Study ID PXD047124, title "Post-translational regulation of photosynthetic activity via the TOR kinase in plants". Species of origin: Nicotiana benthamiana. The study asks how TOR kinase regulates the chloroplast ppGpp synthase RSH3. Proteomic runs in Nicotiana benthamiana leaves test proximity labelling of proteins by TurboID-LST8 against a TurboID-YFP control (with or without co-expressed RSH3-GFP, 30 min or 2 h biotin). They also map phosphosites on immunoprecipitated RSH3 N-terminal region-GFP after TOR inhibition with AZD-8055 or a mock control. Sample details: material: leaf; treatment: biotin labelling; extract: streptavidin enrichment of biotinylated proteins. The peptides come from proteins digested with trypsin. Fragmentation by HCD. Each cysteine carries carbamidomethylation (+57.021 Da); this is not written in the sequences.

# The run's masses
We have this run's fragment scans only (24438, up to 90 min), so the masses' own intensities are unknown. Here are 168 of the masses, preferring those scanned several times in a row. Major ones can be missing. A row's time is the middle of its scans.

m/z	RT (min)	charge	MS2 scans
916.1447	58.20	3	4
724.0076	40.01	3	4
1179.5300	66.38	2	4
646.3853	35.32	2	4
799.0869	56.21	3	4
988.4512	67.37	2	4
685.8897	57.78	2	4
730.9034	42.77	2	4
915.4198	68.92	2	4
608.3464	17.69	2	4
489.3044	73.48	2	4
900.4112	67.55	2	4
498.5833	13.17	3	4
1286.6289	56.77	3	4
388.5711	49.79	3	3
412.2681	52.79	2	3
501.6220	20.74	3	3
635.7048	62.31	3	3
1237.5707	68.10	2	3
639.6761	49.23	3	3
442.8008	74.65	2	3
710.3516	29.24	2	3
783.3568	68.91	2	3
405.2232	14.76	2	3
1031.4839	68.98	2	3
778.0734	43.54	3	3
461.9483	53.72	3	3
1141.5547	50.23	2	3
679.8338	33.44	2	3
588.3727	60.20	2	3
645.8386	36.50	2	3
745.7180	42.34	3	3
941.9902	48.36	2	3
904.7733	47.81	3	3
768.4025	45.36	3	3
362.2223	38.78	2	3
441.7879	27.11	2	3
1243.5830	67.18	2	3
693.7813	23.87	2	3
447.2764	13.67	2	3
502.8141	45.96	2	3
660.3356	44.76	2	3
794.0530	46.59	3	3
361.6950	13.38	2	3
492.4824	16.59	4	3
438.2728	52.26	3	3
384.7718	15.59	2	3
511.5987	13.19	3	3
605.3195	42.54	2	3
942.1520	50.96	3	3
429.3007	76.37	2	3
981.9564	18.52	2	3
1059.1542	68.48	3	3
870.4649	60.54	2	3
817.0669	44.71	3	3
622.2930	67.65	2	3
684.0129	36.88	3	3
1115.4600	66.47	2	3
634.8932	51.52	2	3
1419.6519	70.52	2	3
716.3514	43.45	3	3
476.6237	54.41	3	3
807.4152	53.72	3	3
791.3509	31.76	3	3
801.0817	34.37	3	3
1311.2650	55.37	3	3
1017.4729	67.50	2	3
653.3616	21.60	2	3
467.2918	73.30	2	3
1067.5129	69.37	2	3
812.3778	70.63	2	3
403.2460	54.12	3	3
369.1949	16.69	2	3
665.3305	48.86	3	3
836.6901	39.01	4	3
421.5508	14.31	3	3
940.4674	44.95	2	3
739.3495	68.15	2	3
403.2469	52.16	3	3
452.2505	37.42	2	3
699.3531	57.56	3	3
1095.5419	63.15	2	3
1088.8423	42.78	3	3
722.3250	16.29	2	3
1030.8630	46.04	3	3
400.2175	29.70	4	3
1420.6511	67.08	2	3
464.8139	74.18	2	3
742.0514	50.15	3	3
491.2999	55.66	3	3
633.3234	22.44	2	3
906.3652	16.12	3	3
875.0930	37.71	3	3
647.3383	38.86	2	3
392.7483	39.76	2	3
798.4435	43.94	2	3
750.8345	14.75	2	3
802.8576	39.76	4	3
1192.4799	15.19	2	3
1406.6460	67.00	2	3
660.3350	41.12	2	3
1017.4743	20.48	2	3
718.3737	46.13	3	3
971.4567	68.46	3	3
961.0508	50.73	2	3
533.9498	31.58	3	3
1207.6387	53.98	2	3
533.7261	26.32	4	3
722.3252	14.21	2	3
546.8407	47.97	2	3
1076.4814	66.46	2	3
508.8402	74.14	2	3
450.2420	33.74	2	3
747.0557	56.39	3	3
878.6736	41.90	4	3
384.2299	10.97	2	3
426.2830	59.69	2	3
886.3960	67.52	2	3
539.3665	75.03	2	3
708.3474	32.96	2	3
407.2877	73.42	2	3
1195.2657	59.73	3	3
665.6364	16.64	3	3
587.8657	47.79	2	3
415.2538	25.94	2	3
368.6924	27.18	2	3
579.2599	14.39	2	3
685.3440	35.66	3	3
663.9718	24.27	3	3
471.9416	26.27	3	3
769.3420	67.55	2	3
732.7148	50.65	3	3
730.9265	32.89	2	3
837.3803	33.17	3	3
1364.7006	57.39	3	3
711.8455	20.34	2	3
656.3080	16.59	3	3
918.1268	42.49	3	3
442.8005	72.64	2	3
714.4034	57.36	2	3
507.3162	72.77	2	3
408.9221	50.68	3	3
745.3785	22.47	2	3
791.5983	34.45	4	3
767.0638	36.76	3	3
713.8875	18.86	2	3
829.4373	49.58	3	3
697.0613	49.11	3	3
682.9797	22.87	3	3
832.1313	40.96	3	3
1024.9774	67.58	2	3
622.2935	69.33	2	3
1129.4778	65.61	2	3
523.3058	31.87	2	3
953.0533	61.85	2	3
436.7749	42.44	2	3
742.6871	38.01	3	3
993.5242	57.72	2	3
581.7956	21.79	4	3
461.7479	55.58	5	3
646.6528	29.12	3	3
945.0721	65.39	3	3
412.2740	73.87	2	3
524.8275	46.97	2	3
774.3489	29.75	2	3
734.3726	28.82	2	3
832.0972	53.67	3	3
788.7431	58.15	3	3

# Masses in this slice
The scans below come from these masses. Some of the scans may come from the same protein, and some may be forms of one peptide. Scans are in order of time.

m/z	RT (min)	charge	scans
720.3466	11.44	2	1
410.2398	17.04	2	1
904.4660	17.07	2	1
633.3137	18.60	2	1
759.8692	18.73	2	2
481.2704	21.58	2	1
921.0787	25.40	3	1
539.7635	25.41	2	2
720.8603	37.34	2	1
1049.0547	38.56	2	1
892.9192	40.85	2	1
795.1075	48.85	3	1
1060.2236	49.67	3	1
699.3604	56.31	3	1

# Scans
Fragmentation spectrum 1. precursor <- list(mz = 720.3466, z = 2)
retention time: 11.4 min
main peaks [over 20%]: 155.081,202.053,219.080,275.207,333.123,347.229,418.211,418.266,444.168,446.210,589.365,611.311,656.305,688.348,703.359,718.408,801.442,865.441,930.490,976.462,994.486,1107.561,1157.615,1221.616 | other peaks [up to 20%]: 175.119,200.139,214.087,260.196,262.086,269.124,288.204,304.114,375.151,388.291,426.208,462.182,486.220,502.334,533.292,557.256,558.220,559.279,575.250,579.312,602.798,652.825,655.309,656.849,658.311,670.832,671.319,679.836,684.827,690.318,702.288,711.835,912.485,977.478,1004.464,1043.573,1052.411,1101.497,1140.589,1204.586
Marked peaks:
  275.21 y2
  388.29 y3
  502.33 y4
  589.37 y5
  718.41 y6
  865.44 y7
  994.49 y8
  1107.56 y9
  1221.62 y10
  611.31 y10^2
  684.83 y11^2
  219.08 b2
  333.12 b3
  446.21 b4
  575.25 b5
  1052.41 b9
  801.44 y7-CH4SO
  930.49 y8-CH4SO
  1043.57 y9-CH4SO
  1157.62 y10-CH4SO
  1204.59 y10-NH3
  579.31 y10-CH4SO^2
  602.80 y10-NH3^2
  652.83 y11-CH4SO^2
  155.08 b2-CH4SO
  269.12 b3-CH4SO
  558.22 b5-NH3
  418.21 a4
  688.35 p-CH4SO^2
  711.84 p-NH3^2
  262.09 internal M(+15.99)N
Call: AM(+15.99)NLEM(+15.99)ESNLKK [0.99]

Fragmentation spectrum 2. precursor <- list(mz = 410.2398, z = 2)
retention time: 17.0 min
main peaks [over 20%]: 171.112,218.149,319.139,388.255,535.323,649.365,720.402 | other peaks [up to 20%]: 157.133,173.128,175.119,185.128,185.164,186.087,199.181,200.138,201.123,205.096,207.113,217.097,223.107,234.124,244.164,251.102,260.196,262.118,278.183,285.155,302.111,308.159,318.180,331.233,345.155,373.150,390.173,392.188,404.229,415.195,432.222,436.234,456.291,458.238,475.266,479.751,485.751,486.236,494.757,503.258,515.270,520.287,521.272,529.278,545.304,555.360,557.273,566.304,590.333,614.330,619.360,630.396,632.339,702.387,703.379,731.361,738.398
Marked peaks:
  218.15 y2
  331.23 y3
  388.26 y4
  535.32 y5
  649.37 y6
  720.40 y7
  171.11 b2
  285.16 b3
  432.22 b4
  200.14 y2-H2O
  201.12 y2-NH3
  632.34 y6-NH3
  703.38 y7-NH3
  415.20 b4-NH3
  404.23 a4
  157.13 internal LA-CO
  185.13 internal LA
  186.09 internal AN
  205.10 internal FG
  234.12 internal NF-CO
  262.12 internal NF
  318.18 internal FGL
  319.14 internal NFG
Call: VANFGLAK [0.99]

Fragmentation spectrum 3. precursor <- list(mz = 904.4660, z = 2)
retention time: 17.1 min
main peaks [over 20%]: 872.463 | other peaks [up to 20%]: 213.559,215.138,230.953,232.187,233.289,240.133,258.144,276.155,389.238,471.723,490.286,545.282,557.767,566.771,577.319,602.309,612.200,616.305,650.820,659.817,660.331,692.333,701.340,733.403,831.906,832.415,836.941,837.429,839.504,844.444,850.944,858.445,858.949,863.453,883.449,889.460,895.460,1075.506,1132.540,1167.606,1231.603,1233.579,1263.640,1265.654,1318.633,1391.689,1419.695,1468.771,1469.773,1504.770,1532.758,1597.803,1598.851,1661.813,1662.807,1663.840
Marked peaks: -
Call: none found

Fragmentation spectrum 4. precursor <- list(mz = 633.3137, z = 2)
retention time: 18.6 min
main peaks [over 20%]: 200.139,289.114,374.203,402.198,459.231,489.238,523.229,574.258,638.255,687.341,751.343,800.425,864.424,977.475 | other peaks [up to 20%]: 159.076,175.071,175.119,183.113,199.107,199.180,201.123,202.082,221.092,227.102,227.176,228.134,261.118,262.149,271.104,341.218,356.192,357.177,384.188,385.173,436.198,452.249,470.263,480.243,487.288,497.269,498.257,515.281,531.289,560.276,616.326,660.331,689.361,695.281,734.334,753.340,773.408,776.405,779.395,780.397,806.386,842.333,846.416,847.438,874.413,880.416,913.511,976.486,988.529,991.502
Marked peaks:
  175.12 y1
  436.20 y3
  523.23 y4
  638.26 y5
  751.34 y6
  864.42 y7
  175.07 b2
  289.11 b3
  402.20 b4
  515.28 b5
  459.23 y4-CH4SO
  574.26 y5-CH4SO
  687.34 y6-CH4SO
  800.43 y7-CH4SO
  846.42 y7-H2O
  913.51 y8-CH4SO
  271.10 b3-H2O
  384.19 b4-H2O
  385.17 b4-NH3
  497.27 b5-H2O
  498.26 b5-NH3
  261.12 a3
  374.20 a4
  487.29 a5
  199.18 internal IL-CO
  200.14 internal NI-CO
  202.08 internal SN
  227.18 internal IL
  228.13 internal NI
  341.22 internal NIL
Call: SSNILLDSNM(+15.99)R [0.99]

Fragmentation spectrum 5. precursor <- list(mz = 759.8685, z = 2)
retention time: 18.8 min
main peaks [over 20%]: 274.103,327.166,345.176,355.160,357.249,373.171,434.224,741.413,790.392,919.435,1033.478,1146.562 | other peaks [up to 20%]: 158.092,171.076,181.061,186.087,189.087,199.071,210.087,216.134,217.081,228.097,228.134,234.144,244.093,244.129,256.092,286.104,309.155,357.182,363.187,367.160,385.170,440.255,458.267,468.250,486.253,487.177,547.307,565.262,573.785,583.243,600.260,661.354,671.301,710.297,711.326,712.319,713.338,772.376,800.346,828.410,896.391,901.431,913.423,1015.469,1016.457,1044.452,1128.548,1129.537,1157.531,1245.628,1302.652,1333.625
Marked peaks:
  234.14 y2
  363.19 y3
  434.22 y4
  547.31 y5
  661.35 y6
  790.39 y7
  919.44 y8
  1033.48 y9
  1146.56 y10
  573.79 y10^2
  1245.63 y11
  1302.65 y12
  217.08 b2
  274.10 b3
  373.17 b4
  486.25 b5
  216.13 y2-H2O
  345.18 y3-H2O
  772.38 y7-H2O
  901.43 y8-H2O
  1015.47 y9-H2O
  1016.46 y9-NH3
  1128.55 y10-H2O
  1129.54 y10-NH3
  199.07 b2-H2O
  256.09 b3-H2O
  355.16 b4-H2O
  711.33 b7-H2O
  712.32 b7-NH3
  189.09 a2
  228.13 internal IN
  244.09 internal NE
  244.13 internal SGV
  487.18 internal NEEN
Call: ESGVINEENIAESK [0.99]

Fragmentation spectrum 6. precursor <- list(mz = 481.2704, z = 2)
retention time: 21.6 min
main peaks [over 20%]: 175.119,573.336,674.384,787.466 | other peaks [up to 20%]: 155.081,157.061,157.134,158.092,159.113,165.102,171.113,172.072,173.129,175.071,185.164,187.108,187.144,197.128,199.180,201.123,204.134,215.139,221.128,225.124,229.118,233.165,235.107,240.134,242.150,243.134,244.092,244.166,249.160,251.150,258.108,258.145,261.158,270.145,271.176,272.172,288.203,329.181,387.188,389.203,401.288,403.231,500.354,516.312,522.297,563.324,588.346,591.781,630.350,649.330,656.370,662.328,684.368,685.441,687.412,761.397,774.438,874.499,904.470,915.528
Marked peaks:
  175.12 y1
  288.20 y2
  401.29 y3
  516.31 y4
  573.34 y5
  674.38 y6
  787.47 y7
  874.50 y8
  175.07 b2
  389.20 b4
  158.09 y1-NH3
  271.18 y2-NH3
  656.37 y6-H2O
  329.18 y6-NH3^2
  157.06 b2-H2O
  270.15 b3-H2O
  173.13 internal SI-CO
  187.14 internal IT-CO
  197.13 internal IT-H2O
  201.12 internal SI
  215.14 internal IT
  229.12 internal DL
  387.19 internal ITGD
Call: SSITGDLIR [0.99]

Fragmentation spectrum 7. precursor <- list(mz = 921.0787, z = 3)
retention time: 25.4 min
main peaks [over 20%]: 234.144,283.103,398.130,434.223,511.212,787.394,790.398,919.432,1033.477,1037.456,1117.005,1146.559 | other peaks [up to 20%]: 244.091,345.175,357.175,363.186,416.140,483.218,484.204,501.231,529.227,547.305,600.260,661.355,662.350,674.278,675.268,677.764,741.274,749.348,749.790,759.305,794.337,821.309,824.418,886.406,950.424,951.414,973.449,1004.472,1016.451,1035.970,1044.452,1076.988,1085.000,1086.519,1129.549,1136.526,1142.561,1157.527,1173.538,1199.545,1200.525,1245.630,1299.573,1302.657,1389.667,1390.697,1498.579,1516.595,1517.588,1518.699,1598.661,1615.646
Relative to scan 5, the neutral mass is about 1242.49 Da heavier. Shared peaks include that scan's y5, y6, y7, y8, y9, y10, y11 and y12. Moved by the same mass: that scan's b3 to 1516.60 (b13 here), b4 to 1615.65 (b14 here).
Marked peaks:
  234.14 y2
  363.19 y3
  434.22 y4
  547.31 y5
  661.36 y6
  790.40 y7
  919.43 y8
  1033.48 y9
  1146.56 y10
  1245.63 y11
  1302.66 y12
  1389.67 y13
  1518.70 y14
  1117.01 y19^2
  1173.54 y20^2
  416.14 b4
  529.23 b5
  1516.60 b13
  1615.65 b14
  345.18 y3-H2O
  1016.45 y9-NH3
  1129.55 y10-NH3
  1085.00 y19-CH4SO^2
  283.10 b3-H2O
  398.13 b4-H2O
  511.21 b5-H2O
  674.28 b6-H2O
  675.27 b6-NH3
  821.31 b7-H2O
  677.76 b11-H2O^2
  1498.58 b13-H2O
  749.79 b13-H2O^2
  501.23 a5
  244.09 internal NE
  357.18 internal INE
  1517.59 b13 13C
Call: EGNDLYM(+15.99)EM(+15.99)KESGVINEENIAESK [0.99]

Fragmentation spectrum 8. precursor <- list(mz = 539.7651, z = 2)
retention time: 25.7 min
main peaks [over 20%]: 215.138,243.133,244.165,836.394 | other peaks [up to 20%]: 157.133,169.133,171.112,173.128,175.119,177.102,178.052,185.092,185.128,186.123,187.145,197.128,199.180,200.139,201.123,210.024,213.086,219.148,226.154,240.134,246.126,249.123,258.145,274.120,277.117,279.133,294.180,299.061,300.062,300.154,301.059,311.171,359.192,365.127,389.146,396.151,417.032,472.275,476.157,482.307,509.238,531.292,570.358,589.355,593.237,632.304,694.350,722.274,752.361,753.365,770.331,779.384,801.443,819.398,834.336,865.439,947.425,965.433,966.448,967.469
Marked peaks:
  244.17 y2
  359.19 y3
  472.28 y4
  632.30 y5
  779.38 y6
  836.39 y7
  965.43 y8
  243.13 b2
  300.15 b3
  226.15 y2-H2O
  947.43 y8-H2O
  215.14 a2
  185.09 internal DP-CO
  213.09 internal DP
  246.13 internal CI-CO
  274.12 internal CI
  365.13 internal GFC
  389.15 internal CID
Call: LEGFCIDPK [0.99]

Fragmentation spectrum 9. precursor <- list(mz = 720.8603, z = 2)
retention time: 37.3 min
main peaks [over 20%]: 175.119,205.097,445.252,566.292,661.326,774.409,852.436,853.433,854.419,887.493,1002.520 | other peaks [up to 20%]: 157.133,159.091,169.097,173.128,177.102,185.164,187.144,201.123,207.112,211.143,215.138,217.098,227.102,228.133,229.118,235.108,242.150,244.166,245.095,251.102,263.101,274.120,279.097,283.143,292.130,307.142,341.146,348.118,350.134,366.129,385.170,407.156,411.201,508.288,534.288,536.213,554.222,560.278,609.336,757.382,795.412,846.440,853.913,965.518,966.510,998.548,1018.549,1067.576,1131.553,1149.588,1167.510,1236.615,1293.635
Marked peaks:
  175.12 y1
  445.25 y4
  560.28 y5
  661.33 y6
  774.41 y7
  887.49 y8
  1002.52 y9
  1149.59 y10
  1236.62 y11
  1293.64 y12
  205.10 b2
  292.13 b3
  554.22 b5
  757.38 y7-NH3
  566.29 y10-H2O^2
  274.12 b3-H2O
  536.21 b5-H2O
  177.10 a2
  187.14 internal LT-CO
  201.12 internal DI-CO
  207.11 internal SF-CO
  215.14 internal LT
  217.10 internal SF-H2O
  229.12 internal DI
  235.11 internal SF
  263.10 internal FD
  350.13 internal SFD
  407.16 internal GSFD
Call: FGSFDILTDNGVR [0.99]

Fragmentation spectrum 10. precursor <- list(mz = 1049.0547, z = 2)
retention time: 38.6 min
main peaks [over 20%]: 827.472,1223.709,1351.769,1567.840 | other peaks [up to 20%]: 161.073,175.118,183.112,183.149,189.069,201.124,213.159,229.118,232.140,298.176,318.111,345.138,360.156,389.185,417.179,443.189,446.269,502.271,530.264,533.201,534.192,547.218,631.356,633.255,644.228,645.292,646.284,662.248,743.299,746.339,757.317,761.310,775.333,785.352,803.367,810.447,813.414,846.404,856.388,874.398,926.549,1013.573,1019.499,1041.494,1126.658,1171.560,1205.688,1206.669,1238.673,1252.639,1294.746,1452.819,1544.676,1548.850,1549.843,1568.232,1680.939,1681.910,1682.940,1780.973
Marked peaks:
  175.12 y1
  232.14 y2
  446.27 y4
  631.36 y7
  827.47 y9
  926.55 y10
  1013.57 y11
  1126.66 y12
  1223.71 y13
  1294.75 y14
  1351.77 y15
  1452.82 y16
  1567.84 y17
  1680.94 y18
  189.07 b2
  318.11 b3
  417.18 b4
  530.26 b5
  645.29 b6
  746.34 b7
  803.37 b8
  874.40 b9
  1171.56 b12
  810.45 y9-NH3
  1205.69 y13-H2O
  1549.84 y17-H2O
  785.35 b8-H2O
  856.39 b9-H2O
  161.07 a2
  389.19 a4
  502.27 a5
  846.40 a9
  183.11 internal IS-H2O
  201.12 internal IS
  213.16 internal VI
  229.12 internal EV
  298.18 internal PIS
  345.14 internal DTGA
  360.16 internal MEV
Call: GMEVIDTGAPISVPVGGATLGR [0.99]

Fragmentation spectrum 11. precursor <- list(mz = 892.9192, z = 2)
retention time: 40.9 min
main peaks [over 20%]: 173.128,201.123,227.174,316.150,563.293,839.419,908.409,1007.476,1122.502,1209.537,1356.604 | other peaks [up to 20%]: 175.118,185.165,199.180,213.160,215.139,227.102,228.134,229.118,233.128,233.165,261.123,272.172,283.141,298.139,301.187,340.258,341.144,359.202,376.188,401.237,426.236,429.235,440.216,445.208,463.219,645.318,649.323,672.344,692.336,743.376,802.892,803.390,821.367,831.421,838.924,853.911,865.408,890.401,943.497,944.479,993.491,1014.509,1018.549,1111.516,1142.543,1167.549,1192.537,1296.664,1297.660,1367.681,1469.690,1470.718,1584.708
Marked peaks:
  175.12 y1
  272.17 y2
  359.20 y3
  563.29 y5
  692.34 y6
  908.41 y8
  1007.48 y9
  1122.50 y10
  1209.54 y11
  1356.60 y12
  1469.69 y13
  1584.71 y14
  201.12 b2
  316.15 b3
  429.24 b4
  890.40 y8-H2O
  298.14 b3-H2O
  645.32 b6-H2O
  173.13 a2
  401.24 a4
  229.12 internal ID
  376.19 internal DLF
  463.22 internal DLFS
Call: SIDLFSDVSEEGFSPR [0.99]

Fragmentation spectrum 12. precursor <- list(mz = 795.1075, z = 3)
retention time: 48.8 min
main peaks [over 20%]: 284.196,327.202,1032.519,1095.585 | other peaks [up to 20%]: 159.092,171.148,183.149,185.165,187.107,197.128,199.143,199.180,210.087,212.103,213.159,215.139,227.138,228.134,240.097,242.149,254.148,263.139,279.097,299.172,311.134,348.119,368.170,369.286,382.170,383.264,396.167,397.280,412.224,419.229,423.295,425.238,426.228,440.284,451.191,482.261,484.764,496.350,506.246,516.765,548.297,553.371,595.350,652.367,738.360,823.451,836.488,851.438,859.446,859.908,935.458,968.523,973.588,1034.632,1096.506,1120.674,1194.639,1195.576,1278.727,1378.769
Marked peaks:
  935.46 y8
  1032.52 y9
  516.77 y9^2
  199.14 b2
  327.20 b3
  440.28 b4
  553.37 b5
  1034.63 b10
  968.52 y9-CH4SO
  484.76 y9-CH4SO^2
  171.15 a2
Call: VVQIIGPVLDVAFPPGKM(+15.99)PNIY [0.55]; alternatively VVQIIGPVLDVAFPP(+15.99)GKMPNIY [0.30]

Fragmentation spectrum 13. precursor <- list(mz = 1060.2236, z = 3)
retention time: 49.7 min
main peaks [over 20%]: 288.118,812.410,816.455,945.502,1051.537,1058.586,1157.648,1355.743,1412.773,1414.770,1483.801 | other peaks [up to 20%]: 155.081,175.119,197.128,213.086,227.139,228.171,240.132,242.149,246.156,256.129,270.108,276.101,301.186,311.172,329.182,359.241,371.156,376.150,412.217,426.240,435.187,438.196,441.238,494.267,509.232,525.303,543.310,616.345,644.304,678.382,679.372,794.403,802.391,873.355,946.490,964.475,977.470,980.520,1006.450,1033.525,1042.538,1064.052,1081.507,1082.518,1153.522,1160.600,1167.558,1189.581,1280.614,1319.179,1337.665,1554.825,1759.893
Marked peaks:
  175.12 y1
  246.16 y2
  359.24 y3
  616.35 y5
  816.46 y7
  945.50 y8
  1058.59 y9
  1157.65 y10
  1355.74 y12
  678.38 y12^2
  1412.77 y13
  1483.80 y14
  1554.83 y15
  1064.05 y21^2
  242.15 b3
  329.18 b4
  543.31 b6
  812.41 b9
  980.52 b11
  1051.54 b12
  311.17 b4-H2O
  525.30 b6-H2O
  679.37 b8-H2O
  794.40 b9-H2O
  1033.53 b12-H2O
  301.19 a4
  155.08 internal PG
  213.09 internal DP
  240.13 internal PAA
  256.13 internal TPG
  270.11 internal PGD
  276.10 internal GM(+15.99)A
  371.16 internal TPGD
  438.20 internal PGDPA
  509.23 internal PGDPAA
Call: IAGSITPGDPAAPASLGM(+15.99)AAGPTVLETVQELAR picked at isotope +1 [0.95]

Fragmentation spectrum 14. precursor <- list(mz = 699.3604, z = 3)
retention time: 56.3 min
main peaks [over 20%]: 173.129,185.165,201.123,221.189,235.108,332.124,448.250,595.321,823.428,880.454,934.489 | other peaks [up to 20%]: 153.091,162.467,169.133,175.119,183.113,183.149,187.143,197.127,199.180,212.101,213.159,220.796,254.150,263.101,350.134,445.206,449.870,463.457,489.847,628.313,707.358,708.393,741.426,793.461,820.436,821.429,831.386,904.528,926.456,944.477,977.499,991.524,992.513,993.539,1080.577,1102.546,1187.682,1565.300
Marked peaks:
  175.12 y1
  448.25 y4
  595.32 y5
  708.39 y6
  823.43 y7
  880.45 y8
  993.54 y9
  1080.58 y10
  820.44 y15^2
  831.39 b8
  944.48 b9
  1102.55 b11
  212.10 b3-H2O
  926.46 b9-H2O
Call: ATGPEFLDLASIGDLFSVSR picked at isotope +1 [0.99]

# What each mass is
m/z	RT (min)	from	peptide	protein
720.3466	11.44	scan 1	AM(+15.99)NLEM(+15.99)ESNLKK	atpB
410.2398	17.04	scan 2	VANFGLAK	LysM domain receptor-like kinase 4 (A0A1U7VKX9)
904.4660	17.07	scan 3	unknown	-
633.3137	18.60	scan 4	SSNILLDSNM(+15.99)R	LysM domain receptor-like kinase 4 (A0A1U7VKX9)
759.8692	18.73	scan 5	ESGVINEENIAESK	atpB
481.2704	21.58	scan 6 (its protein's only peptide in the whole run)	SSITGDLIR	Uncharacterized protein LOC104223818 (A0A1U7WG62) (rests on one peptide)
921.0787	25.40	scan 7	EGNDLYM(+15.99)EM(+15.99)KESGVINEENIAESK	atpB
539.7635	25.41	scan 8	LEGFCIDPK	LysM domain receptor-like kinase 4 (A0A1U7VKX9)
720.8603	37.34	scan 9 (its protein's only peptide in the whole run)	FGSFDILTDNGVR	Monothiol glutaredoxin-S17 (A0A1U7VZM4) (rests on one peptide)
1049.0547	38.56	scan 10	GMEVIDTGAPISVPVGGATLGR	atpB
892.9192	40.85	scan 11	SIDLFSDVSEEGFSPR	LysM domain receptor-like kinase 4 (A0A1U7VKX9)
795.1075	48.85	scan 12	VVQIIGPVLDVAFPPGKM(+15.99)PNIY (site uncertain)	atpB
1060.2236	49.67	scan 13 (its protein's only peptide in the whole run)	IAGSITPGDPAAPASLGM(+15.99)AAGPTVLETVQELAR picked at isotope +1	Monothiol glutaredoxin-S17 (A0A1U7VZM4) (rests on one peptide)
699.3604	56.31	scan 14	ATGPEFLDLASIGDLFSVSR picked at isotope +1	LysM domain receptor-like kinase 4 (A0A1U7VKX9)

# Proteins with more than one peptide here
- Scans 1, 5, 7, 10 and 12: 5 peptides of ATP synthase subunit beta, chloroplastic (atpB, Q3C1J5, Nicotiana sylvestris). These scans cover residues 23-44, 88-109, 208-231 and 487-498 of its 498 residues.
- Scans 2, 4, 8, 11 and 14: 5 peptides of LysM domain receptor-like kinase 4 (LOC104214957, A0A1U7VKX9, Nicotiana sylvestris). These scans cover residues 67-86, 411-419, 481-491, 494-501 and 626-641 of its 646 residues.
- Scans 9 and 13: 2 peptides of Monothiol glutaredoxin-S17 (LOC104221121, A0A1U7VZM4, Nicotiana sylvestris). These scans cover residues 108-140 and 199-211 of its 484 residues.